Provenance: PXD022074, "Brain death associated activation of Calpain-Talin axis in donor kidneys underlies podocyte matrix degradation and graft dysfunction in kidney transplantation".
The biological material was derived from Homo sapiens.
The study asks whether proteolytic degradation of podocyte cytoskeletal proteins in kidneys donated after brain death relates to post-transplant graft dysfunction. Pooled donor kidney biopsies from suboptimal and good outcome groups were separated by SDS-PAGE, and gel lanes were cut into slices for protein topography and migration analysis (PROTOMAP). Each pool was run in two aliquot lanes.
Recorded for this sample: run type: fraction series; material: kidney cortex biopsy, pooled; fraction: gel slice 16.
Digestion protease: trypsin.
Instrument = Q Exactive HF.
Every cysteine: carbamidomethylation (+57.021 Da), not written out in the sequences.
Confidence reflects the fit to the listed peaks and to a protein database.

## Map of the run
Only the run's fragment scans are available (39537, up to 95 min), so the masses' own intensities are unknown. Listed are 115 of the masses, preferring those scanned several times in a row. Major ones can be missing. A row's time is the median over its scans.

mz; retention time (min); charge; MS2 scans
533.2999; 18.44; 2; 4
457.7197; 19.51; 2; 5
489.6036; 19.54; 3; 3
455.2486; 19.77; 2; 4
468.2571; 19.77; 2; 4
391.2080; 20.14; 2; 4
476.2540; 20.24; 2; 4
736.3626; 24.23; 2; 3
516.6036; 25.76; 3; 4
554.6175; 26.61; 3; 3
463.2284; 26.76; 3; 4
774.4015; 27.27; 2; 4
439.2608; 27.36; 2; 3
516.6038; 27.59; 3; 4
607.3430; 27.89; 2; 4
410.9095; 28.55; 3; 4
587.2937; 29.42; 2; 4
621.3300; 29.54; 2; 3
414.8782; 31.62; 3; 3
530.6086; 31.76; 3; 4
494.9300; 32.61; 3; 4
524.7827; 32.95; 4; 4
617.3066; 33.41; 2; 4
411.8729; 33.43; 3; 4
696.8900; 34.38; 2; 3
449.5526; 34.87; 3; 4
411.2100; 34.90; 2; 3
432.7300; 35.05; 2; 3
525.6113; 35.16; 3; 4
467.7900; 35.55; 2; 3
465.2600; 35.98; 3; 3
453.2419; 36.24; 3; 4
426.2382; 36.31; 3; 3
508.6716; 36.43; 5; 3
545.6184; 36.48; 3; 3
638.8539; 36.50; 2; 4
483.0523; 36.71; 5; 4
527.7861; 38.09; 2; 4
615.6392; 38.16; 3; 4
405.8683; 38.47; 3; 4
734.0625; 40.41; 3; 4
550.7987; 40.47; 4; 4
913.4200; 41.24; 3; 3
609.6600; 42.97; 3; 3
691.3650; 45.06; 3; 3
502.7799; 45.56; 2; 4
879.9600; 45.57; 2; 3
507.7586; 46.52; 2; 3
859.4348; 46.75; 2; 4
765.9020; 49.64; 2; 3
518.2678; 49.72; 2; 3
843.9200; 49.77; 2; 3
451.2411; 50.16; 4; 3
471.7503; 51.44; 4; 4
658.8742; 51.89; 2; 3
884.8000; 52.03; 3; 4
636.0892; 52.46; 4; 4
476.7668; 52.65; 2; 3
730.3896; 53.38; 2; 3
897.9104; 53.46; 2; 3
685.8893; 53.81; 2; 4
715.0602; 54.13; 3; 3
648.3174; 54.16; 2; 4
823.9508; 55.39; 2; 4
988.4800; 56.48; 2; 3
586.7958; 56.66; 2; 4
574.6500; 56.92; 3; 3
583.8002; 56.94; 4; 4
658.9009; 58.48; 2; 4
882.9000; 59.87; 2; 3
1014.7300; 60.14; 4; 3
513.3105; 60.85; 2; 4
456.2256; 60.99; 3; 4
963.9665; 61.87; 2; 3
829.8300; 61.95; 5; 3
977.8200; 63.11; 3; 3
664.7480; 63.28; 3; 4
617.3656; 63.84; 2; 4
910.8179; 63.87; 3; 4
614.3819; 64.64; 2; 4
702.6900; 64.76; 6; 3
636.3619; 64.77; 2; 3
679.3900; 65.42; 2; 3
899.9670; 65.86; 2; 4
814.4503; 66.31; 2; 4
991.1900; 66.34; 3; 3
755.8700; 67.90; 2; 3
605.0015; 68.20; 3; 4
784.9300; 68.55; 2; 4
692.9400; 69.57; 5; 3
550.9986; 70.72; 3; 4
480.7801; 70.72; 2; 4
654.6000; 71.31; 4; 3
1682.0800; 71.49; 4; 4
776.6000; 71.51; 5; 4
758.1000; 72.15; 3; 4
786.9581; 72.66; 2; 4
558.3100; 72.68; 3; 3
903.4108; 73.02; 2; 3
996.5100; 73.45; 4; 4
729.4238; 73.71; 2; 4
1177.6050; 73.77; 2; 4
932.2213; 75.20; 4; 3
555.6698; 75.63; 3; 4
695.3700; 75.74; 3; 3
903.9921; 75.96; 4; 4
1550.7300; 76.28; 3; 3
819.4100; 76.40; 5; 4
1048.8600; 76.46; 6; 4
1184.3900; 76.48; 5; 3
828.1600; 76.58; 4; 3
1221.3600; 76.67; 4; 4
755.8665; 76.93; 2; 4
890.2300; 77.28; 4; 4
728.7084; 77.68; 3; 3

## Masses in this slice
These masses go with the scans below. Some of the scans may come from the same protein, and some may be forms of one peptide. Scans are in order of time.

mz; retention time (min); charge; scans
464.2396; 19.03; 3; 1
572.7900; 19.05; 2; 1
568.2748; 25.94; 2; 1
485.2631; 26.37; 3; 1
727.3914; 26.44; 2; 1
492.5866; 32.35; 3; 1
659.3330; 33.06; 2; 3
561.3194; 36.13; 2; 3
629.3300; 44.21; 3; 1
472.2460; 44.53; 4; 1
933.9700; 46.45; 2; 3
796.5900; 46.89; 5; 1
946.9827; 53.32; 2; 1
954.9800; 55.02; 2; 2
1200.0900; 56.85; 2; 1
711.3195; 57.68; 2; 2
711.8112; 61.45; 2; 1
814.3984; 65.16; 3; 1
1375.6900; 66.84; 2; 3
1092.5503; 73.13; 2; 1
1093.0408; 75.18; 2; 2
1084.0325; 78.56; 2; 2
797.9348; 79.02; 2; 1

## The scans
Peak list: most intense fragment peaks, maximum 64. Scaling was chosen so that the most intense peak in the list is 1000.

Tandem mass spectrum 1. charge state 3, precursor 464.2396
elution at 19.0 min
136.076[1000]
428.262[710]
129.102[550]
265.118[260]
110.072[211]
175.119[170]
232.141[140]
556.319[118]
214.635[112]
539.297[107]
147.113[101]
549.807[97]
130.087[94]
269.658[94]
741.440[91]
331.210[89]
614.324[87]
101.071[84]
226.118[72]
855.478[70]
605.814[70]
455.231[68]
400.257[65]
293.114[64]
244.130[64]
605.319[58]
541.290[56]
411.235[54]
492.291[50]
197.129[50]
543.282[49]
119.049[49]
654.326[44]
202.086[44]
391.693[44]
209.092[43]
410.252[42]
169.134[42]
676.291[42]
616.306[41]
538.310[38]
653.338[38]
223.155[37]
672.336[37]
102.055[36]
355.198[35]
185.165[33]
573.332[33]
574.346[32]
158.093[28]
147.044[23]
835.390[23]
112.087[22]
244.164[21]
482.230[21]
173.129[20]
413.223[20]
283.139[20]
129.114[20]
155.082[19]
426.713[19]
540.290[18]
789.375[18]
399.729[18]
Interpretation: YEDKNGKQPVGR
Probability: 99%
Protein: Aldo-keto reductase family 7 member A3 (AKR7A3, O95154)
Peak identities:
136.076[1000] imm. Y
428.262[710] y4
129.102[550] ?
265.118[260] a2
110.072[211] ?
175.119[170] y1
232.141[140] y2
556.319[118] y5
214.635[112] y4 2+
539.297[107] y5-NH3
147.113[101] ?
549.807[97] y10 2+
130.087[94] ?
269.658[94] ?
741.440[91] y7
331.210[89] y3
614.324[87] y11 2+
101.071[84] imm. Q
226.118[72] internal-QP
855.478[70] y8
605.814[70] y11-NH3 2+
455.231[68] ?
400.257[65] ?
293.114[64] b2
244.130[64] internal-DK
605.319[58] y11-H2O 2+
541.290[56] y10-NH3 2+
411.235[54] y4-NH3
492.291[50] y9 2+
197.129[50] internal-PV
543.282[49] ?
119.049[49] ?
654.326[44] ?
202.086[44] ?
391.693[44] ?
209.092[43] ?
410.252[42] y4-H2O
169.134[42] internal-PV-CO
676.291[42] ?
616.306[41] ?
538.310[38] ?
653.338[38] ?
223.155[37] ?
672.336[37] ?
102.055[36] imm. E
355.198[35] ?
185.165[33] ?
573.332[33] ?
574.346[32] ?
158.093[28] y1-NH3
147.044[23] ?
835.390[23] b7
112.087[22] imm. R-NH3
244.164[21] ?
482.230[21] b8 2+
173.129[20] ?
413.223[20] ?
283.139[20] ?
129.114[20] imm. R
155.082[19] ?
426.713[19] ?
540.290[18] ?
789.375[18] ?
399.729[18] ?

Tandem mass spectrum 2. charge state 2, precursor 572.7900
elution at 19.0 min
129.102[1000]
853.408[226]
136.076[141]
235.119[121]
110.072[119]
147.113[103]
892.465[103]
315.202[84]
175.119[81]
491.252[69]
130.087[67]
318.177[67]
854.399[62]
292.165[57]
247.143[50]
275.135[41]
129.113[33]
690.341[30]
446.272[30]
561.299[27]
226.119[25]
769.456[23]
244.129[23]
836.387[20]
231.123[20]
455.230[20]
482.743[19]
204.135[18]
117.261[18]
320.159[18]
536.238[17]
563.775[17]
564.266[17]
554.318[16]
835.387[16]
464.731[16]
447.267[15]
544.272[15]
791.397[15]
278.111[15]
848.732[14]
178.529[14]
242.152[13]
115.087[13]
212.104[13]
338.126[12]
Interpretation: YKYEDKNGK
Probability: 90%
Protein: Aldo-keto reductase family 7 member A3 (AKR7A3, O95154)
Peak identities:
129.102[1000] y1-H2O
853.408[226] y7
136.076[141] imm. Y
235.119[121] ?
110.072[119] ?
147.113[103] y1
892.465[103] ?
315.202[84] ?
175.119[81] ?
491.252[69] y8 2+
130.087[67] y1-NH3
318.177[67] y3
854.399[62] ?
292.165[57] b2
247.143[50] ?
275.135[41] b2-NH3
129.113[33] ?
690.341[30] y6
446.272[30] y4
561.299[27] y5
226.119[25] ?
769.456[23] ?
244.129[23] ?
836.387[20] y7-NH3
231.123[20] ?
455.230[20] b3
482.743[19] y8-NH3 2+
204.135[18] y2
117.261[18] ?
320.159[18] ?
536.238[17] internal-KYED
563.775[17] p-H2O 2+
564.266[17] p-NH3 2+
554.318[16] ?
835.387[16] y7-H2O
464.731[16] ?
447.267[15] ?
544.272[15] y5-NH3
791.397[15] ?
278.111[15] ?
848.732[14] ?
178.529[14] ?
242.152[13] ?
115.087[13] ?
212.104[13] ?
338.126[12] ?

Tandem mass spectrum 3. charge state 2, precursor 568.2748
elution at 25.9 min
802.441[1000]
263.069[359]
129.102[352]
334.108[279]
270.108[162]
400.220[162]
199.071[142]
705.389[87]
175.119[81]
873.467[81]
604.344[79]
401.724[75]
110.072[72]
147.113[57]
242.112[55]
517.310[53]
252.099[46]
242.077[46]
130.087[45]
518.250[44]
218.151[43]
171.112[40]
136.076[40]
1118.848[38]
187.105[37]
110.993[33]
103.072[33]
Interpretation: M(ox)DAPTSAAVTR
Probability: 99%
Protein: Aldo-keto reductase family 7 member A3 (AKR7A3, O95154) (or a close relative)
Peak identities:
802.441[1000] y8
263.069[359] b2
129.102[352] ?
334.108[279] b3
270.108[162] b3-CH4SO
400.220[162] ?
199.071[142] b2-CH4SO
705.389[87] y7
175.119[81] y1
873.467[81] ?
604.344[79] y6
401.724[75] y8 2+
110.072[72] ?
147.113[57] ?
242.112[55] ?
517.310[53] y5
252.099[46] ?
242.077[46] ?
130.087[45] ?
518.250[44] ?
218.151[43] ?
171.112[40] internal-AV
136.076[40] ?
1118.848[38] ?
187.105[37] ?
110.993[33] ?
103.072[33] ?

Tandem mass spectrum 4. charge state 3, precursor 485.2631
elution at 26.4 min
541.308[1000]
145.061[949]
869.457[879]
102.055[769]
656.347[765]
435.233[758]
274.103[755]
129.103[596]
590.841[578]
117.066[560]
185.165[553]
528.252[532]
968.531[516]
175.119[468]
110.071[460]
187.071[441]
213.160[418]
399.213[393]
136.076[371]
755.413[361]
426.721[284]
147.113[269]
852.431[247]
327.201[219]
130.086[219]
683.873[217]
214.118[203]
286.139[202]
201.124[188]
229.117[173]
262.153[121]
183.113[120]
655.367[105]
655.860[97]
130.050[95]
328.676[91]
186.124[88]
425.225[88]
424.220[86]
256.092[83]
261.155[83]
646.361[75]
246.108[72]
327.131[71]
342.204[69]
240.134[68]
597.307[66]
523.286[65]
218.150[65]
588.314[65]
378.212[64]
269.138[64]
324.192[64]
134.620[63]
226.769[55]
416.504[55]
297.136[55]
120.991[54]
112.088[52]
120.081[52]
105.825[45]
Interpretation: SGEVLVNVKEHSR
Probability: 99%
Protein: Eukaryotic translation initiation factor 3 subunit I (EIF3I, Q13347)
Peak identities:
541.308[1000] y9 2+
145.061[949] b2
869.457[879] y7
102.055[769] imm. E
656.347[765] y5
435.233[758] y7 2+
274.103[755] b3
129.103[596] ?
590.841[578] y10 2+
117.066[560] a2
185.165[553] internal-VL-CO
528.252[532] y4
968.531[516] y8
175.119[468] y1
110.071[460] imm. H
187.071[441] internal-GE
213.160[418] internal-VL
399.213[393] y3
136.076[371] ?
755.413[361] y6
426.721[284] y7-NH3 2+
147.113[269] ?
852.431[247] y7-NH3
327.201[219] internal-LVN
130.086[219] ?
683.873[217] y12 2+
214.118[203] internal-VN
286.139[202] internal-GEV
201.124[188] internal-EV-CO
229.117[173] internal-EV
262.153[121] y2
183.113[120] ?
655.367[105] y11 2+
655.860[97] ?
130.050[95] ?
328.676[91] y5 2+
186.124[88] internal-VN-CO
425.225[88] ?
424.220[86] ?
256.092[83] b3-H2O
261.155[83] ?
646.361[75] y11-H2O 2+
246.108[72] a3
327.131[71] ?
342.204[69] internal-EVL
240.134[68] ?
597.307[66] ?
523.286[65] ?
218.150[65] ?
588.314[65] b11-NH3 2+
378.212[64] y6 2+
269.138[64] ?
324.192[64] internal-EVL-H2O
134.620[63] ?
226.769[55] ?
416.504[55] ?
297.136[55] ?
120.991[54] ?
112.088[52] imm. R-NH3
120.081[52] ?
105.825[45] ?

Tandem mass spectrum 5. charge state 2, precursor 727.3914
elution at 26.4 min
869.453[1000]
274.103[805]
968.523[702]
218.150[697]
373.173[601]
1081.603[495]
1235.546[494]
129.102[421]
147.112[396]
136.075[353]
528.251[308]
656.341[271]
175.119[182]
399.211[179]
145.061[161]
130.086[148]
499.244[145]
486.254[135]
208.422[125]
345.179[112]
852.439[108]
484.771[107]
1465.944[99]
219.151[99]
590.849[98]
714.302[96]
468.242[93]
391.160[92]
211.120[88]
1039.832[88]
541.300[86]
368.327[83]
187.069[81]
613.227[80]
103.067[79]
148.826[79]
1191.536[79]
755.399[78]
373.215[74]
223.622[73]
Same neutral mass as scan 4, in a different charge state and at about the same time. Recurring here: scan 4's y1, y3, y4, y5, y7, y8, y9 2+ and y10 2+.
Interpretation: SGEVLVNVKEHSR
Probability: 99%
Protein: Eukaryotic translation initiation factor 3 subunit I (EIF3I, Q13347)
Peak identities:
869.453[1000] y7
274.103[805] b3
968.523[702] y8
218.150[697] ?
373.173[601] b4
1081.603[495] y9
1235.546[494] ?
129.102[421] ?
147.112[396] ?
136.075[353] ?
528.251[308] y4
656.341[271] y5
175.119[182] y1
399.211[179] y3
145.061[161] b2
130.086[148] ?
499.244[145] ?
486.254[135] b5
208.422[125] ?
345.179[112] a4
852.439[108] y7-NH3
484.771[107] y8 2+
1465.944[99] ?
219.151[99] ?
590.849[98] y10 2+
714.302[96] ?
468.242[93] b5-H2O
391.160[92] ?
211.120[88] ?
1039.832[88] ?
541.300[86] y9 2+
368.327[83] ?
187.069[81] ?
613.227[80] ?
103.067[79] ?
148.826[79] ?
1191.536[79] ?
755.399[78] ?
373.215[74] ?
223.622[73] ?

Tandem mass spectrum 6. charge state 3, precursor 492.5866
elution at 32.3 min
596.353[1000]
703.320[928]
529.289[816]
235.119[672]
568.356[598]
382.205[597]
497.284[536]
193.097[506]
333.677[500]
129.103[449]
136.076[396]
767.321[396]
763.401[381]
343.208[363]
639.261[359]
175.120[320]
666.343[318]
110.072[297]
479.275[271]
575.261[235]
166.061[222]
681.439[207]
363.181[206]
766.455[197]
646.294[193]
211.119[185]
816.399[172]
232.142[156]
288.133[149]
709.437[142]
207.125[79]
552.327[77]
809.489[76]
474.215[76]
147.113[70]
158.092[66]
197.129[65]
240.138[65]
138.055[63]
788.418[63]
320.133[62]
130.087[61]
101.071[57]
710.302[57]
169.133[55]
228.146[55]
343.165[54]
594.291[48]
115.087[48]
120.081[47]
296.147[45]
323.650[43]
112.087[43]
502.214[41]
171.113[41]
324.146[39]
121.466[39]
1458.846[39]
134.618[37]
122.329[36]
Interpretation: ARPATVLGAM(ox)EMGR
Probability: 99%
Protein: Aldo-keto reductase family 7 member A3 (AKR7A3, O95154) (or a close relative)
Peak identities:
596.353[1000] b6
703.320[928] y7-CH4SO
529.289[816] ?
235.119[672] ?
568.356[598] a6
382.205[597] ?
497.284[536] b5
193.097[506] ?
333.677[500] ?
129.103[449] ?
136.076[396] ?
767.321[396] y7
763.401[381] ?
343.208[363] ?
639.261[359] y5
175.120[320] y1
666.343[318] ?
110.072[297] ?
479.275[271] b5-H2O
575.261[235] y5-CH4SO
166.061[222] ?
681.439[207] a7
363.181[206] y3
766.455[197] b8
646.294[193] y6-CH4SO
211.119[185] b2-NH3
816.399[172] y8-CH4SO
232.142[156] y2
288.133[149] y5-CH4SO 2+
709.437[142] b7
207.125[79] ?
552.327[77] ?
809.489[76] ?
474.215[76] y4-H2O
147.113[70] ?
158.092[66] y1-NH3
197.129[65] ?
240.138[65] b5-H2O 2+
138.055[63] ?
788.418[63] ?
320.133[62] y5 2+
130.087[61] ?
101.071[57] ?
710.302[57] y6
169.133[55] ?
228.146[55] b2
343.165[54] ?
594.291[48] ?
115.087[48] ?
120.081[47] ?
296.147[45] ?
323.650[43] ?
112.087[43] imm. R-NH3
502.214[41] ?
171.113[41] ?
324.146[39] ?
121.466[39] ?
1458.846[39] ?
134.618[37] ?
122.329[36] ?

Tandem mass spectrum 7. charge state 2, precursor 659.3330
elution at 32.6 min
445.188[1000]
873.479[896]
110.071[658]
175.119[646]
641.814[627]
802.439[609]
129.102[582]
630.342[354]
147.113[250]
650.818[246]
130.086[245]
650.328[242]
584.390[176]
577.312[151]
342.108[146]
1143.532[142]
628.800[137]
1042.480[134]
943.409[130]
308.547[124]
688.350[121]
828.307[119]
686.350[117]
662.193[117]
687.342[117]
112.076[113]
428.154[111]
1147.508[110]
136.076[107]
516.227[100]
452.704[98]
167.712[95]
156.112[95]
Interpretation: (+26)-RM(ox)DAPTSAAVTR
Probability: 40%
Protein: Aldo-keto reductase family 7 member A3 (AKR7A3, O95154) (or a close relative), if the peptide is right
Peak identities:
445.188[1000] b3
873.479[896] y9
110.071[658] ?
175.119[646] y1
641.814[627] ?
802.439[609] y8
129.102[582] ?
630.342[354] ?
147.113[250] ?
650.818[246] p-NH3 2+
130.086[245] ?
650.328[242] p-H2O 2+
584.390[176] ?
577.312[151] ?
342.108[146] ?
1143.532[142] b11
628.800[137] ?
1042.480[134] b10
943.409[130] ?
308.547[124] ?
688.350[121] y7-NH3
828.307[119] ?
686.350[117] ?
662.193[117] ?
687.342[117] ?
112.076[113] ?
428.154[111] b3-NH3
1147.508[110] ?
136.076[107] ?
516.227[100] b4
452.704[98] ?
167.712[95] ?
156.112[95] ?

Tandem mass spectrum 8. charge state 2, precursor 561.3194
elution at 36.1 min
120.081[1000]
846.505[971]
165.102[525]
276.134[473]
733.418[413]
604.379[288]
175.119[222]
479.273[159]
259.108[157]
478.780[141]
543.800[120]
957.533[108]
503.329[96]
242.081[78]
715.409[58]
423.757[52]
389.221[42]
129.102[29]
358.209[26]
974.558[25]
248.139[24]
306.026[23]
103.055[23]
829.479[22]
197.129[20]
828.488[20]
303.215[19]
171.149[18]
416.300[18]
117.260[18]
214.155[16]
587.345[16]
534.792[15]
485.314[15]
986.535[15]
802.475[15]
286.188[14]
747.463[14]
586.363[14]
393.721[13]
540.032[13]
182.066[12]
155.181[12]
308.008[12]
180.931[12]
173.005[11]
Interpretation: FQLETSLKR
Probability: 99%
Protein: Aldo-keto reductase family 7 member A3 (AKR7A3, O95154)
Peak identities:
120.081[1000] imm. F
846.505[971] y7
165.102[525] ?
276.134[473] b2
733.418[413] y6
604.379[288] y5
175.119[222] y1
479.273[159] y8-NH3 2+
259.108[157] b2-NH3
478.780[141] y8-H2O 2+
543.800[120] ?
957.533[108] y8-NH3
503.329[96] y4
242.081[78] ?
715.409[58] y6-H2O
423.757[52] y7 2+
389.221[42] b3
129.102[29] ?
358.209[26] y6-H2O 2+
974.558[25] y8
248.139[24] a2
306.026[23] ?
103.055[23] ?
829.479[22] y7-NH3
197.129[20] ?
828.488[20] y7-H2O
303.215[19] y2
171.149[18] ?
416.300[18] y3
117.260[18] ?
214.155[16] ?
587.345[16] y5-NH3
534.792[15] ?
485.314[15] y4-H2O
986.535[15] ?
802.475[15] ?
286.188[14] y2-NH3
747.463[14] ?
586.363[14] y5-H2O
393.721[13] ?
540.032[13] ?
182.066[12] ?
155.181[12] ?
308.008[12] ?
180.931[12] ?
173.005[11] ?

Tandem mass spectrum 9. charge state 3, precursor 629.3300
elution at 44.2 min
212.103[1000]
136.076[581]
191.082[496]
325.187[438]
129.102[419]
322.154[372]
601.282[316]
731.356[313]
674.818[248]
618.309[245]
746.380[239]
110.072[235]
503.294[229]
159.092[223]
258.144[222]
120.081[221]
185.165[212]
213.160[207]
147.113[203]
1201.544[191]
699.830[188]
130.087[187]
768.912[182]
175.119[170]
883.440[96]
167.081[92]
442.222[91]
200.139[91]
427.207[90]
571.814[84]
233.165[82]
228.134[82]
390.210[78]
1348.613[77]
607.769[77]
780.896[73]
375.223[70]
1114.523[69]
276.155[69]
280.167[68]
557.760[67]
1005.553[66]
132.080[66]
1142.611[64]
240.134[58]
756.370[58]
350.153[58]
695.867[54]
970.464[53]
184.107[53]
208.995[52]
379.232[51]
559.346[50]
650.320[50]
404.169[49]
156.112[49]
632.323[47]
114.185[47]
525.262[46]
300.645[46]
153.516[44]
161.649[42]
Interpretation: YWKEHHFEGIALVEK
Probability: 90%
Protein: Aldo-keto reductase family 7 member A3 (AKR7A3, O95154)
Peak identities:
212.103[1000] ?
136.076[581] imm. Y
191.082[496] ?
325.187[438] ?
129.102[419] y1-H2O
322.154[372] a2
601.282[316] ?
731.356[313] ?
674.818[248] ?
618.309[245] ?
746.380[239] ?
110.072[235] imm. H
503.294[229] y9 2+
159.092[223] imm. W
258.144[222] y2-H2O
120.081[221] imm. F
185.165[212] ?
213.160[207] ?
147.113[203] y1
1201.544[191] ?
699.830[188] b11 2+
130.087[187] y1-NH3
768.912[182] y13 2+
175.119[170] ?
883.440[96] ?
167.081[92] ?
442.222[91] ?
200.139[91] ?
427.207[90] ?
571.814[84] y10 2+
233.165[82] ?
228.134[82] ?
390.210[78] ?
1348.613[77] ?
607.769[77] b9 2+
780.896[73] ?
375.223[70] y3
1114.523[69] ?
276.155[69] y2
280.167[68] ?
557.760[67] ?
1005.553[66] y9
132.080[66] ?
1142.611[64] y10
240.134[58] ?
756.370[58] b12 2+
350.153[58] b2
695.867[54] y12-H2O 2+
970.464[53] ?
184.107[53] ?
208.995[52] ?
379.232[51] ?
559.346[50] y5
650.320[50] ?
404.169[49] internal-EHH
156.112[49] ?
632.323[47] ?
114.185[47] ?
525.262[46] ?
300.645[46] ?
153.516[44] ?
161.649[42] ?
Probable second peptide in the scan: PNIVLFSGSSHQDLSQR/3 at m/z 628.99, with y1 175.119, b2 212.103, b3 325.187, y3 390.210, y6 746.380, y7 883.440, y8 970.464, y10 1114.523

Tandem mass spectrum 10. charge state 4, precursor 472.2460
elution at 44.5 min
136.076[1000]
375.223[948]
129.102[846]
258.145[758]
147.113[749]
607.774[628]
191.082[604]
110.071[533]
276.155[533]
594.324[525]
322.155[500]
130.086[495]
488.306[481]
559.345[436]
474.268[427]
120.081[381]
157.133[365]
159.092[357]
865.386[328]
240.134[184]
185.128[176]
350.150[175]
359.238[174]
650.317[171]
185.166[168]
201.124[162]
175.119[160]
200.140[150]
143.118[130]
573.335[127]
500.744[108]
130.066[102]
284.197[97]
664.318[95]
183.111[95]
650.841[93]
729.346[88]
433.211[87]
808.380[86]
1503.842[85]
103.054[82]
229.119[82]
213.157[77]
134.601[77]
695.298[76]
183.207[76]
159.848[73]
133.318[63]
Same neutral mass as scan 9, at another charge and at about the same time. The peaks in common include scan 9's b2, b9 2+, y1, y2, y3 and y5.
Interpretation: YWKEHHFEGIALVEK
Probability: 99%
Protein: Aldo-keto reductase family 7 member A3 (AKR7A3, O95154)
Peak identities:
136.076[1000] imm. Y
375.223[948] y3
129.102[846] y1-H2O
258.145[758] y2-H2O
147.113[749] y1
607.774[628] b9 2+
191.082[604] ?
110.071[533] imm. H
276.155[533] y2
594.324[525] ?
322.155[500] a2
130.086[495] y1-NH3
488.306[481] y4
559.345[436] y5
474.268[427] ?
120.081[381] imm. F
157.133[365] internal-IA-CO
159.092[357] imm. W
865.386[328] ?
240.134[184] ?
185.128[176] internal-IA
350.150[175] b2
359.238[174] ?
650.317[171] ?
185.166[168] ?
201.124[162] internal-VE-CO
175.119[160] ?
200.140[150] ?
143.118[130] ?
573.335[127] ?
500.744[108] ?
130.066[102] y2-NH3 2+
284.197[97] internal-ALV
664.318[95] b10 2+
183.111[95] ?
650.841[93] ?
729.346[88] ?
433.211[87] ?
808.380[86] ?
1503.842[85] ?
103.054[82] ?
229.119[82] internal-VE
213.157[77] ?
134.601[77] ?
695.298[76] ?
183.207[76] ?
159.848[73] ?
133.318[63] ?

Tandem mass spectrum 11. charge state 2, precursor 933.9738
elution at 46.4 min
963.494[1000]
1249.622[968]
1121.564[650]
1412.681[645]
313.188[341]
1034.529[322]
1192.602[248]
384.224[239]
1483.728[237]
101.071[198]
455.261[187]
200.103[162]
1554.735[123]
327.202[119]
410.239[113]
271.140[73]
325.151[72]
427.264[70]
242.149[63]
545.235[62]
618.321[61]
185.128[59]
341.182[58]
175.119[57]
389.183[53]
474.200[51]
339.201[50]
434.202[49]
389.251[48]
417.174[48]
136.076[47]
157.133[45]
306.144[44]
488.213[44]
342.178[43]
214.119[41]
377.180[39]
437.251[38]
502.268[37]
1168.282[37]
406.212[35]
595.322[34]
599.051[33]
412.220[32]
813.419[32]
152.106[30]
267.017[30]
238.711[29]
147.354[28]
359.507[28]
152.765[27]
Interpretation: ALQAAYGASAPSMTSATLR
Probability: 99%
Protein: Aldo-keto reductase family 7 member A3 (AKR7A3, O95154)
Peak identities:
963.494[1000] y9
1249.622[968] y13
1121.564[650] y11
1412.681[645] y14
313.188[341] b3
1034.529[322] y10
1192.602[248] y12
384.224[239] b4
1483.728[237] y15
101.071[198] imm. Q
455.261[187] b5
200.103[162] internal-QA
1554.735[123] ?
327.202[119] ?
410.239[113] ?
271.140[73] internal-QAA
325.151[72] ?
427.264[70] a5
242.149[63] internal-LQ
545.235[62] ?
618.321[61] b6
185.128[59] b2
341.182[58] ?
175.119[57] y1
389.183[53] ?
474.200[51] ?
339.201[50] ?
434.202[49] internal-QAAY
389.251[48] y3
417.174[48] ?
136.076[47] imm. Y
157.133[45] a2
306.144[44] internal-AAY
488.213[44] ?
342.178[43] ?
214.119[41] ?
377.180[39] ?
437.251[38] b5-H2O
502.268[37] ?
1168.282[37] ?
406.212[35] ?
595.322[34] ?
599.051[33] ?
412.220[32] ?
813.419[32] ?
152.106[30] ?
267.017[30] ?
238.711[29] ?
147.354[28] ?
359.507[28] ?
152.765[27] ?

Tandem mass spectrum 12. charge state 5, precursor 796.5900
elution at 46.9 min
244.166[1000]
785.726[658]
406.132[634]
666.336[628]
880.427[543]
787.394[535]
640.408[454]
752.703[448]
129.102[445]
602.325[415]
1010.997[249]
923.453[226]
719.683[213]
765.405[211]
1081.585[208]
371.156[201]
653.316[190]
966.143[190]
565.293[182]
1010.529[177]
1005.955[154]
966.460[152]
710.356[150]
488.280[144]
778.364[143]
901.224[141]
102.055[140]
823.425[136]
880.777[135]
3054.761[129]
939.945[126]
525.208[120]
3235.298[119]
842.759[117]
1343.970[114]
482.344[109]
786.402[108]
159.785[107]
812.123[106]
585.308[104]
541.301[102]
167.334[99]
Interpretation: TFRTERPVN(deam)SAALSPNYDHVVLGGGQEAMDVTTTSTR
Probability: 45%
Other contenders: TFRTERPVNSAALSPN(deam)YDHVVLGGGQEAMDVTTTSTR, probability 30%
Same sequence; the site is what is uncertain.
Protein: Eukaryotic translation initiation factor 3 subunit I (EIF3I, Q13347), if the peptide is right
Peak identities under the best match:
244.166[1000] ?
785.726[658] ?
406.132[634] ?
666.336[628] y6
880.427[543] y8
787.394[535] ?
640.408[454] ?
752.703[448] ?
129.102[445] ?
602.325[415] ?
1010.997[249] b18 2+
923.453[226] b26 3+
719.683[213] ?
765.405[211] y7
1081.585[208] ?
371.156[201] ?
653.316[190] ?
966.143[190] ?
565.293[182] y5
1010.529[177] ?
1005.955[154] ?
966.460[152] b27 3+
710.356[150] ?
488.280[144] ?
778.364[143] ?
901.224[141] ?
102.055[140] imm. E
823.425[136] ?
880.777[135] b25 3+
3054.761[129] ?
939.945[126] ?
525.208[120] ?
3235.298[119] ?
842.759[117] b23 3+
1343.970[114] ?
482.344[109] ?
786.402[108] ?
159.785[107] ?
812.123[106] ?
585.308[104] ?
541.301[102] ?
167.334[99] ?

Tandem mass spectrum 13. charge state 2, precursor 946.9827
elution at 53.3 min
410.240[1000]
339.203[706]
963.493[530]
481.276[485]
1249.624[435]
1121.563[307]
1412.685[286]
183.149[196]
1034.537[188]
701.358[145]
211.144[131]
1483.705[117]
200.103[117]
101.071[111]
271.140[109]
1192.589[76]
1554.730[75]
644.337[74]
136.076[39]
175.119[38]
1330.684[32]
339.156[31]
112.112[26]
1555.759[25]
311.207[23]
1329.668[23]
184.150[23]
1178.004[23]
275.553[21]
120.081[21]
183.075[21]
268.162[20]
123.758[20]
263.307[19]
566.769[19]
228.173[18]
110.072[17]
Against scan 11, this peptide measures about 26.02 Da heavier. The peaks in common include scan 11's y1, y9, y10, y11, y12, y13, y14 and y15. Shifted by that mass: scan 11's b2 to 211.144, b3 to 339.203, b4 to 410.240, b5 to 481.276, b6 to 644.337.
Interpretation: (+26)-ALQAAYGASAPSMTSATLR
Probability: 90%
Protein: Aldo-keto reductase family 7 member A3 (AKR7A3, O95154)
Peak identities:
410.240[1000] b4
339.203[706] b3
963.493[530] y9
481.276[485] b5
1249.624[435] y13
1121.563[307] y11
1412.685[286] y14
183.149[196] a2
1034.537[188] y10
701.358[145] b7
211.144[131] b2
1483.705[117] y15
200.103[117] internal-QA
101.071[111] imm. Q
271.140[109] internal-QAA
1192.589[76] y12
1554.730[75] ?
644.337[74] b6
136.076[39] imm. Y
175.119[38] y1
1330.684[32] ?
339.156[31] ?
112.112[26] ?
1555.759[25] ?
311.207[23] a3
1329.668[23] ?
184.150[23] a2 isotope
1178.004[23] ?
275.553[21] ?
120.081[21] ?
183.075[21] ?
268.162[20] ?
123.758[20] ?
263.307[19] ?
566.769[19] ?
228.173[18] ?
110.072[17] ?

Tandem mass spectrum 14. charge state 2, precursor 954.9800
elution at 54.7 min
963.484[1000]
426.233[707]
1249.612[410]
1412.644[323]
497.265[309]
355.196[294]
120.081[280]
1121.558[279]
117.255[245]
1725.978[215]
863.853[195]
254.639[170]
Interpretation: (ac)-ALQAAYGASAPSMTSATLR
Probability: 40%
Protein: Aldo-keto reductase family 7 member A3 (AKR7A3, O95154), if the peptide is right
Peak identities:
963.484[1000] y9
426.233[707] b4
1249.612[410] y13
1412.644[323] ?
497.265[309] b5
355.196[294] b3
120.081[280] ?
1121.558[279] y11
117.255[245] ?
1725.978[215] ?
863.853[195] ?
254.639[170] ?

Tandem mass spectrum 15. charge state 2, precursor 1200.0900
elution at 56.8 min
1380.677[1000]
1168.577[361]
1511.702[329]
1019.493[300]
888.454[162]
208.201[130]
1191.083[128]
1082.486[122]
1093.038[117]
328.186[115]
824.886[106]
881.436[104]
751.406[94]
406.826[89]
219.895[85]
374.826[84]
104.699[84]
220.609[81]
Interpretation: VDLFYLHMPDHSTPVEETLR
Probability: 90%
Protein: Aldo-keto reductase family 7 member A3 (AKR7A3, O95154)
Peak identities:
1380.677[1000] y12
1168.577[361] y10
1511.702[329] y13
1019.493[300] b8
888.454[162] b7
208.201[130] ?
1191.083[128] p-H2O 2+
1082.486[122] ?
1093.038[117] y18 2+
328.186[115] b3
824.886[106] y14 2+
881.436[104] y15 2+
751.406[94] b6
406.826[89] ?
219.895[85] ?
374.826[84] ?
104.699[84] ?
220.609[81] ?

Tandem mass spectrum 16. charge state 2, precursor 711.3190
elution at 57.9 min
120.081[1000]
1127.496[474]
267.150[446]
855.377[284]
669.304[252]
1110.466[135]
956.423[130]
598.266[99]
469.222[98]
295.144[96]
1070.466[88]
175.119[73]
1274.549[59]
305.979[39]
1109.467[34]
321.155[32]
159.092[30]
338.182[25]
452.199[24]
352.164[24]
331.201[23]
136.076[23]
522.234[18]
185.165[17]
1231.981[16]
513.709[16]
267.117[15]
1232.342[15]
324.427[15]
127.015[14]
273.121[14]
Interpretation: FFGNTWAEMYR
Probability: 99%
Protein: Aldo-keto reductase family 7 member A3 (AKR7A3, O95154)
Peak identities:
120.081[1000] imm. F
1127.496[474] y9
267.150[446] a2
855.377[284] y6
669.304[252] y5
1110.466[135] y9-NH3
956.423[130] y7
598.266[99] y4
469.222[98] y3
295.144[96] b2
1070.466[88] y8
175.119[73] y1
1274.549[59] y10
305.979[39] ?
1109.467[34] y9-H2O
321.155[32] y2-NH3
159.092[30] imm. W
338.182[25] y2
452.199[24] y3-NH3
352.164[24] b3
331.201[23] ?
136.076[23] imm. Y
522.234[18] ?
185.165[17] ?
1231.981[16] ?
513.709[16] ?
267.117[15] ?
1232.342[15] ?
324.427[15] ?
127.015[14] ?
273.121[14] internal-GNT

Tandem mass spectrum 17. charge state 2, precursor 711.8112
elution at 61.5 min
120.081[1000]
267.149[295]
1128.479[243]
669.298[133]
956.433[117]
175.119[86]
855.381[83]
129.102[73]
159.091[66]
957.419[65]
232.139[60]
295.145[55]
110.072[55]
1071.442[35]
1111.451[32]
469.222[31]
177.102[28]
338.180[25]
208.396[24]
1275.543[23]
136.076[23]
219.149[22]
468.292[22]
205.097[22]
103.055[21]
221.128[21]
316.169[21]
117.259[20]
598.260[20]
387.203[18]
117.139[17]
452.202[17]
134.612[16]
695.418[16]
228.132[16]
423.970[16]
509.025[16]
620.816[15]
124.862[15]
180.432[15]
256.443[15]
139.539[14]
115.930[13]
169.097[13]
Against scan 16, the neutral mass is about 0.98 Da heavier. Recurring here: scan 16's b2, y1, y2, y3, y4, y5, y6 and y7. Moved by the same mass: scan 16's y8 to 1071.442, y9 to 1128.479, y10 to 1275.543.
Interpretation: FFGN(deam)TWAEMYR
Probability: 95%
Protein: Aldo-keto reductase family 7 member A3 (AKR7A3, O95154)
Peak identities:
120.081[1000] imm. F
267.149[295] a2
1128.479[243] y9
669.298[133] y5
956.433[117] y7
175.119[86] y1
855.381[83] y6
129.102[73] ?
159.091[66] imm. W
957.419[65] ?
232.139[60] ?
295.145[55] b2
110.072[55] ?
1071.442[35] y8
1111.451[32] y9-NH3
469.222[31] y3
177.102[28] internal-FG-CO
338.180[25] y2
208.396[24] ?
1275.543[23] y10
136.076[23] imm. Y
219.149[22] ?
468.292[22] ?
205.097[22] internal-FG
103.055[21] ?
221.128[21] ?
316.169[21] ?
117.259[20] ?
598.260[20] y4
387.203[18] ?
117.139[17] ?
452.202[17] y3-NH3
134.612[16] ?
695.418[16] ?
228.132[16] ?
423.970[16] ?
509.025[16] ?
620.816[15] ?
124.862[15] ?
180.432[15] ?
256.443[15] ?
139.539[14] ?
115.930[13] ?
169.097[13] ?

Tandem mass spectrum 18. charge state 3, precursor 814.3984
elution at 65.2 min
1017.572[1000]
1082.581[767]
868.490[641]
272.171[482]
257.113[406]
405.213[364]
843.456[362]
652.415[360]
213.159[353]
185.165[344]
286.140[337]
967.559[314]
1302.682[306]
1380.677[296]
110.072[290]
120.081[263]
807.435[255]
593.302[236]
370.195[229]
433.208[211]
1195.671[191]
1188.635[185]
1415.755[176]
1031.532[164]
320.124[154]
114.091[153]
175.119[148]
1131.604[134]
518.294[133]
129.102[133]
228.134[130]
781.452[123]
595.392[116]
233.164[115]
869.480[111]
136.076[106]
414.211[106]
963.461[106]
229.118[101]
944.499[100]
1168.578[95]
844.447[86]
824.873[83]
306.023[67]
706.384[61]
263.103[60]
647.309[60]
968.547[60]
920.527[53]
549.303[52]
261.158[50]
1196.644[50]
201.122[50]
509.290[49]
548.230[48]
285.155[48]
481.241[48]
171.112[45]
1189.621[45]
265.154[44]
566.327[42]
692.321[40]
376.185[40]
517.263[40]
Relative to scan 15, the neutral mass is about 42.01 Da heavier. The peaks in common include that scan's y10 and y12. Moved by the same mass: scan 15's b3 to 370.195.
Interpretation: (ac)-VDLFYLHMPDHSTPVEETLR
Probability: 85%
Protein: Aldo-keto reductase family 7 member A3 (AKR7A3, O95154)
Peak identities:
1017.572[1000] ?
1082.581[767] ?
868.490[641] ?
272.171[482] ?
257.113[406] b2
405.213[364] ?
843.456[362] y7
652.415[360] ?
213.159[353] ?
185.165[344] ?
286.140[337] internal-STP
967.559[314] ?
1302.682[306] ?
1380.677[296] y12
110.072[290] imm. H
120.081[263] imm. F
807.435[255] ?
593.302[236] ?
370.195[229] b3
433.208[211] ?
1195.671[191] ?
1188.635[185] ?
1415.755[176] ?
1031.532[164] y9
320.124[154] ?
114.091[153] a1
175.119[148] y1
1131.604[134] ?
518.294[133] y4
129.102[133] ?
228.134[130] ?
781.452[123] ?
595.392[116] ?
233.164[115] ?
869.480[111] ?
136.076[106] imm. Y
414.211[106] internal-YLH
963.461[106] ?
229.118[101] a2
944.499[100] y8
1168.578[95] y10
844.447[86] ?
824.873[83] ?
306.023[67] ?
706.384[61] ?
263.103[60] ?
647.309[60] ?
968.547[60] ?
920.527[53] ?
549.303[52] ?
261.158[50] ?
1196.644[50] ?
201.122[50] ?
509.290[49] ?
548.230[48] ?
285.155[48] ?
481.241[48] ?
171.112[45] ?
1189.621[45] ?
265.154[44] ?
566.327[42] ?
692.321[40] ?
376.185[40] internal-DLF
517.263[40] b4

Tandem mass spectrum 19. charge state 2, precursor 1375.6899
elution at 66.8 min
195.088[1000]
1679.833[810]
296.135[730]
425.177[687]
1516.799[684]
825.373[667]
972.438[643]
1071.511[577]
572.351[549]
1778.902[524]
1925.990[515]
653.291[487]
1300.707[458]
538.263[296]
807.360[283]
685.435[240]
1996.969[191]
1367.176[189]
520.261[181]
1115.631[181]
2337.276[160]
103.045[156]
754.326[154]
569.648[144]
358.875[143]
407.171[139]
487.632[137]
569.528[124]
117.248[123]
Interpretation: GHTEIDTAFVYSEGQSETILGGLGLR
Probability: 99%
Protein: Aldo-keto reductase family 7 member A3 (AKR7A3, O95154)
Peak identities:
195.088[1000] b2
1679.833[810] y16
296.135[730] b3
425.177[687] b4
1516.799[684] y15
825.373[667] b8
972.438[643] b9
1071.511[577] b10
572.351[549] y6
1778.902[524] y17
1925.990[515] y18
653.291[487] b6
1300.707[458] y13
538.263[296] b5
807.360[283] b8-H2O
685.435[240] y7
1996.969[191] ?
1367.176[189] p-NH3 2+
520.261[181] b5-H2O
1115.631[181] y11
2337.276[160] ?
103.045[156] ?
754.326[154] b7
569.648[144] ?
358.875[143] ?
407.171[139] b4-H2O
487.632[137] ?
569.528[124] ?
117.248[123] ?

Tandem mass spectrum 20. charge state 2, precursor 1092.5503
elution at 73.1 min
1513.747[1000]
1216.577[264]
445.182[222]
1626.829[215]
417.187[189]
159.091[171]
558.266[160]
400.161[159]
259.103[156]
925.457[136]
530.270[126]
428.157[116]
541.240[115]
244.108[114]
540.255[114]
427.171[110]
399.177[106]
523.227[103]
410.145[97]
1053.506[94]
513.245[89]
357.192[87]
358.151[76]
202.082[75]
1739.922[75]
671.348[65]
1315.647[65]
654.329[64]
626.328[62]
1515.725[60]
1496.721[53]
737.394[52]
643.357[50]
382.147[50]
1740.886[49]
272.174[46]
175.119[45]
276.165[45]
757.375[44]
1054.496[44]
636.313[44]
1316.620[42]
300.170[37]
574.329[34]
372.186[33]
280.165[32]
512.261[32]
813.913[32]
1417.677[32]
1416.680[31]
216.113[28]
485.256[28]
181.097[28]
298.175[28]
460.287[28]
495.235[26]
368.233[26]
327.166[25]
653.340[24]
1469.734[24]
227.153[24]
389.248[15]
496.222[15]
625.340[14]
Interpretation: SNGWILPTVYQGMYNAITR
Probability: 99%
Protein: Aldo-keto reductase family 7 member A3 (AKR7A3, O95154)
Peak identities:
1513.747[1000] y13
1216.577[264] y10
445.182[222] b4
1626.829[215] y14
417.187[189] a4
159.091[171] imm. W
558.266[160] b5
400.161[159] ?
259.103[156] b3
925.457[136] y8
530.270[126] a5
428.157[116] b4-NH3
541.240[115] b5-NH3
244.108[114] internal-GW
540.255[114] b5-H2O
427.171[110] b4-H2O
399.177[106] ?
523.227[103] ?
410.145[97] ?
1053.506[94] y9
513.245[89] ?
357.192[87] internal-GWI
358.151[76] internal-NGW
202.082[75] b2
1739.922[75] y15
671.348[65] b6
1315.647[65] y11
654.329[64] b6-NH3
626.328[62] ?
1515.725[60] ?
1496.721[53] y13-NH3
737.394[52] y6
643.357[50] a6
382.147[50] ?
1740.886[49] ?
272.174[46] internal-WI-CO
175.119[45] y1
276.165[45] y2
757.375[44] y13 2+
1054.496[44] ?
636.313[44] ?
1316.620[42] ?
300.170[37] internal-WI
574.329[34] y5
372.186[33] ?
280.165[32] internal-PTV-H2O
512.261[32] ?
813.913[32] y14 2+
1417.677[32] y12 isotope
1416.680[31] y12
216.113[28] internal-GW-CO
485.256[28] ?
181.097[28] ?
298.175[28] internal-PTV
460.287[28] y4
495.235[26] ?
368.233[26] ?
327.166[25] ?
653.340[24] b6-H2O
1469.734[24] ?
227.153[24] ?
389.248[15] y3
496.222[15] ?
625.340[14] ?

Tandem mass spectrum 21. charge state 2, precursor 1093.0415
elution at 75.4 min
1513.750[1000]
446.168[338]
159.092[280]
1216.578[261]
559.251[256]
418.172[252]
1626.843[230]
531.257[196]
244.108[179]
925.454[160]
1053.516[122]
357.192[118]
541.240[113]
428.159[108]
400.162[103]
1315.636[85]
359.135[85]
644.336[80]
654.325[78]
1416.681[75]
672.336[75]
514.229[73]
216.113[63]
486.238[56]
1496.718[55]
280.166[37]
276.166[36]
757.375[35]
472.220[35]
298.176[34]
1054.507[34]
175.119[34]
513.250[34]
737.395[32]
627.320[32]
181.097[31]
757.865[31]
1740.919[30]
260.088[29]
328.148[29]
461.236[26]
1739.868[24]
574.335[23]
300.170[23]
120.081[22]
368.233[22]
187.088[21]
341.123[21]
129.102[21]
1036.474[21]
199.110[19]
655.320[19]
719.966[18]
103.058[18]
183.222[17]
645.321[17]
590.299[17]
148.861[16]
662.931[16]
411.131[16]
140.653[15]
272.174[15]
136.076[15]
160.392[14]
Against scan 20, this peptide measures about 0.98 Da heavier. Recurring here: scan 20's y6, y8, y9, y10, y11, y13, y13 2+ and y14. Shifted by that mass: that scan's b3 to 260.088, b4 to 446.168, b5 to 559.251, b6 to 672.336.
Interpretation: SN(deam)GWILPTVYQGMYNAITR
Probability: 95%
Protein: Aldo-keto reductase family 7 member A3 (AKR7A3, O95154)
Peak identities:
1513.750[1000] y13
446.168[338] b4
159.092[280] imm. W
1216.578[261] y10
559.251[256] b5
418.172[252] a4
1626.843[230] y14
531.257[196] a5
244.108[179] internal-GW
925.454[160] y8
1053.516[122] y9
357.192[118] internal-GWI
541.240[113] b5-H2O
428.159[108] b4-H2O
400.162[103] ?
1315.636[85] y11
359.135[85] internal-N(deam)GW
644.336[80] ?
654.325[78] b6-H2O
1416.681[75] ?
672.336[75] b6
514.229[73] ?
216.113[63] internal-GW-CO
486.238[56] ?
1496.718[55] y13-NH3
280.166[37] internal-PTV-H2O
276.166[36] y2
757.375[35] y13 2+
472.220[35] internal-N(deam)GWI
298.176[34] internal-PTV
1054.507[34] ?
175.119[34] y1
513.250[34] ?
737.395[32] y6
627.320[32] ?
181.097[31] internal-PT-H2O
757.865[31] ?
1740.919[30] ?
260.088[29] b3
328.148[29] ?
461.236[26] ?
1739.868[24] ?
574.335[23] y5
300.170[23] internal-WI
120.081[22] ?
368.233[22] ?
187.088[21] ?
341.123[21] ?
129.102[21] ?
1036.474[21] ?
199.110[19] internal-PT
655.320[19] ?
719.966[18] ?
103.058[18] ?
183.222[17] ?
645.321[17] ?
590.299[17] ?
148.861[16] ?
662.931[16] ?
411.131[16] ?
140.653[15] ?
272.174[15] internal-WI-CO
136.076[15] imm. Y
160.392[14] ?

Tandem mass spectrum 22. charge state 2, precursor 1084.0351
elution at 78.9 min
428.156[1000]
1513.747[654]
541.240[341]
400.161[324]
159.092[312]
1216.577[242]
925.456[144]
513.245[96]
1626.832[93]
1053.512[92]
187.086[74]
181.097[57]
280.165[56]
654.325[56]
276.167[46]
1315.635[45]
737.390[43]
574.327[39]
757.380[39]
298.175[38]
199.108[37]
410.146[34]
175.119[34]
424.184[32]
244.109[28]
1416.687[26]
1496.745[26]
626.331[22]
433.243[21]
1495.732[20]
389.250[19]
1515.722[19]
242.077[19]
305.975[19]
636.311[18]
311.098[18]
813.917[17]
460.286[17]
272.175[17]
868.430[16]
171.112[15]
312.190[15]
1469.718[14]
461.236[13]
Against scan 20, the neutral mass is about 17.03 Da lighter. Shared peaks include scan 20's y9, y10, y11, y12, y13, y13 2+, y14 and y14 2+. Shifted by that mass: scan 20's b3 to 242.077, b4 to 428.156, b5 to 541.240, b6 to 654.325.
Interpretation: SN(-nh3)GWILPTVYQGMYNAITR
Probability: 70%
Protein: Aldo-keto reductase family 7 member A3 (AKR7A3, O95154), if the peptide is right
Peak identities:
428.156[1000] b4
1513.747[654] y13
541.240[341] b5
400.161[324] a4
159.092[312] imm. W
1216.577[242] y10
925.456[144] y8
513.245[96] a5
1626.832[93] y14
1053.512[92] y9
187.086[74] ?
181.097[57] internal-PT-H2O
280.165[56] internal-PTV-H2O
654.325[56] b6
276.167[46] y2
1315.635[45] y11
737.390[43] y6
574.327[39] y5
757.380[39] y13 2+
298.175[38] internal-PTV
199.108[37] internal-PT
410.146[34] b4-H2O
175.119[34] y1
424.184[32] ?
244.109[28] internal-GW
1416.687[26] y12
1496.745[26] y13-H2O isotope
626.331[22] a6
433.243[21] ?
1495.732[20] y13-H2O
389.250[19] y3
1515.722[19] ?
242.077[19] b3
305.975[19] ?
636.311[18] b6-H2O
311.098[18] ?
813.917[17] y14 2+
460.286[17] y4
272.175[17] ?
868.430[16] y7
171.112[15] internal-PT-CO
312.190[15] internal-LPT
1469.718[14] ?
461.236[13] internal-PTVY

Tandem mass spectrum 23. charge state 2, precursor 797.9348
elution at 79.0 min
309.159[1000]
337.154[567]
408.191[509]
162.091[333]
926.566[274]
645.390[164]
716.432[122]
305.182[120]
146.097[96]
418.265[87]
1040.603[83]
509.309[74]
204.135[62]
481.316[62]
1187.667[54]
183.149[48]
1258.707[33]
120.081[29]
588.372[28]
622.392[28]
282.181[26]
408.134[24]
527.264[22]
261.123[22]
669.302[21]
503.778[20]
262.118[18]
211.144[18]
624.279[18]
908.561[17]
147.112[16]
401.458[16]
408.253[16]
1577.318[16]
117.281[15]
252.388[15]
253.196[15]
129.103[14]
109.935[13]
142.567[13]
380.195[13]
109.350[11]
Interpretation: (+26)-FYAFNPLAGGLLTGK
Probability: 90%
Protein: Aldo-keto reductase family 7 member A3 (AKR7A3, O95154)
Peak identities:
309.159[1000] a2
337.154[567] b2
408.191[509] b3
162.091[333] ?
926.566[274] y10
645.390[164] y7
716.432[122] y8
305.182[120] y3
146.097[96] a1
418.265[87] y4
1040.603[83] y11
509.309[74] internal-PLAGGL
204.135[62] y2
481.316[62] ?
1187.667[54] y12
183.149[48] internal-PL-CO
1258.707[33] y13
120.081[29] imm. F
588.372[28] y6
622.392[28] ?
282.181[26] internal-PLA
408.134[24] ?
527.264[22] ?
261.123[22] ?
669.302[21] b5
503.778[20] ?
262.118[18] internal-FN
211.144[18] internal-PL
624.279[18] ?
908.561[17] y10-H2O
147.112[16] y1
401.458[16] ?
408.253[16] ?
1577.318[16] ?
117.281[15] ?
252.388[15] ?
253.196[15] ?
129.103[14] y1-H2O
109.935[13] ?
142.567[13] ?
380.195[13] a3
109.350[11] ?

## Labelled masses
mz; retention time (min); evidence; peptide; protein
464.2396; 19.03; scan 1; YEDKNGKQPVGR; AKR7A3
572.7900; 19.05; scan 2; YKYEDKNGK; AKR7A3
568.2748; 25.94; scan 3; M(ox)DAPTSAAVTR; AKR7A3 (or a close relative)
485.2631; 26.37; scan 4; SGEVLVNVKEHSR; EIF3I
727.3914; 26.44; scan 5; SGEVLVNVKEHSR; EIF3I
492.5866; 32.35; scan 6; ARPATVLGAM(ox)EMGR; AKR7A3 (or a close relative)
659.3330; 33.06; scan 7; (+26)-RM(ox)DAPTSAAVTR (only a guess); AKR7A3 (or a close relative), if the peptide is right
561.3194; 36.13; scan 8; FQLETSLKR; AKR7A3
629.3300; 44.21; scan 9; YWKEHHFEGIALVEK; AKR7A3
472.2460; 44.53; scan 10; YWKEHHFEGIALVEK; AKR7A3
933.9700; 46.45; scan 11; ALQAAYGASAPSMTSATLR; AKR7A3
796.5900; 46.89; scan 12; TFRTERPVN(deam)SAALSPNYDHVVLGGGQEAMDVTTTSTR (only a guess); EIF3I, if the peptide is right
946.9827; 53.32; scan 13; (+26)-ALQAAYGASAPSMTSATLR; AKR7A3
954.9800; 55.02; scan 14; (ac)-ALQAAYGASAPSMTSATLR (only a guess); AKR7A3, if the peptide is right
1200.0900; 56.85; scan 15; VDLFYLHMPDHSTPVEETLR; AKR7A3
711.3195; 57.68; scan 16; FFGNTWAEMYR; AKR7A3
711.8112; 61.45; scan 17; FFGN(deam)TWAEMYR; AKR7A3
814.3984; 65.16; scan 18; (ac)-VDLFYLHMPDHSTPVEETLR; AKR7A3
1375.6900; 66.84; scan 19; GHTEIDTAFVYSEGQSETILGGLGLR; AKR7A3
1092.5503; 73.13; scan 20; SNGWILPTVYQGMYNAITR; AKR7A3
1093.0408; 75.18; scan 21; SN(deam)GWILPTVYQGMYNAITR; AKR7A3
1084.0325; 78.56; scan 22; SN(-nh3)GWILPTVYQGMYNAITR (uncertain); AKR7A3, if the peptide is right
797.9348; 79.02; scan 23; (+26)-FYAFNPLAGGLLTGK; AKR7A3

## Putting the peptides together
- Scans 1, 2, 3, 6, 8, 9, 10, 11, 13, 15, 16, 17, 18, 19, 20, 21 and 23: 12 peptides of Aldo-keto reductase family 7 member A3 (AKR7A3, O95154). These scans cover residues 8-21, 23-33, 39-64, 93-101, 107-126, 159-177, 194-233 and 236-269 of its 331 residues. 2 of the peptides could also come from a close relative. Scans 7, 14 and 22 may belong here too.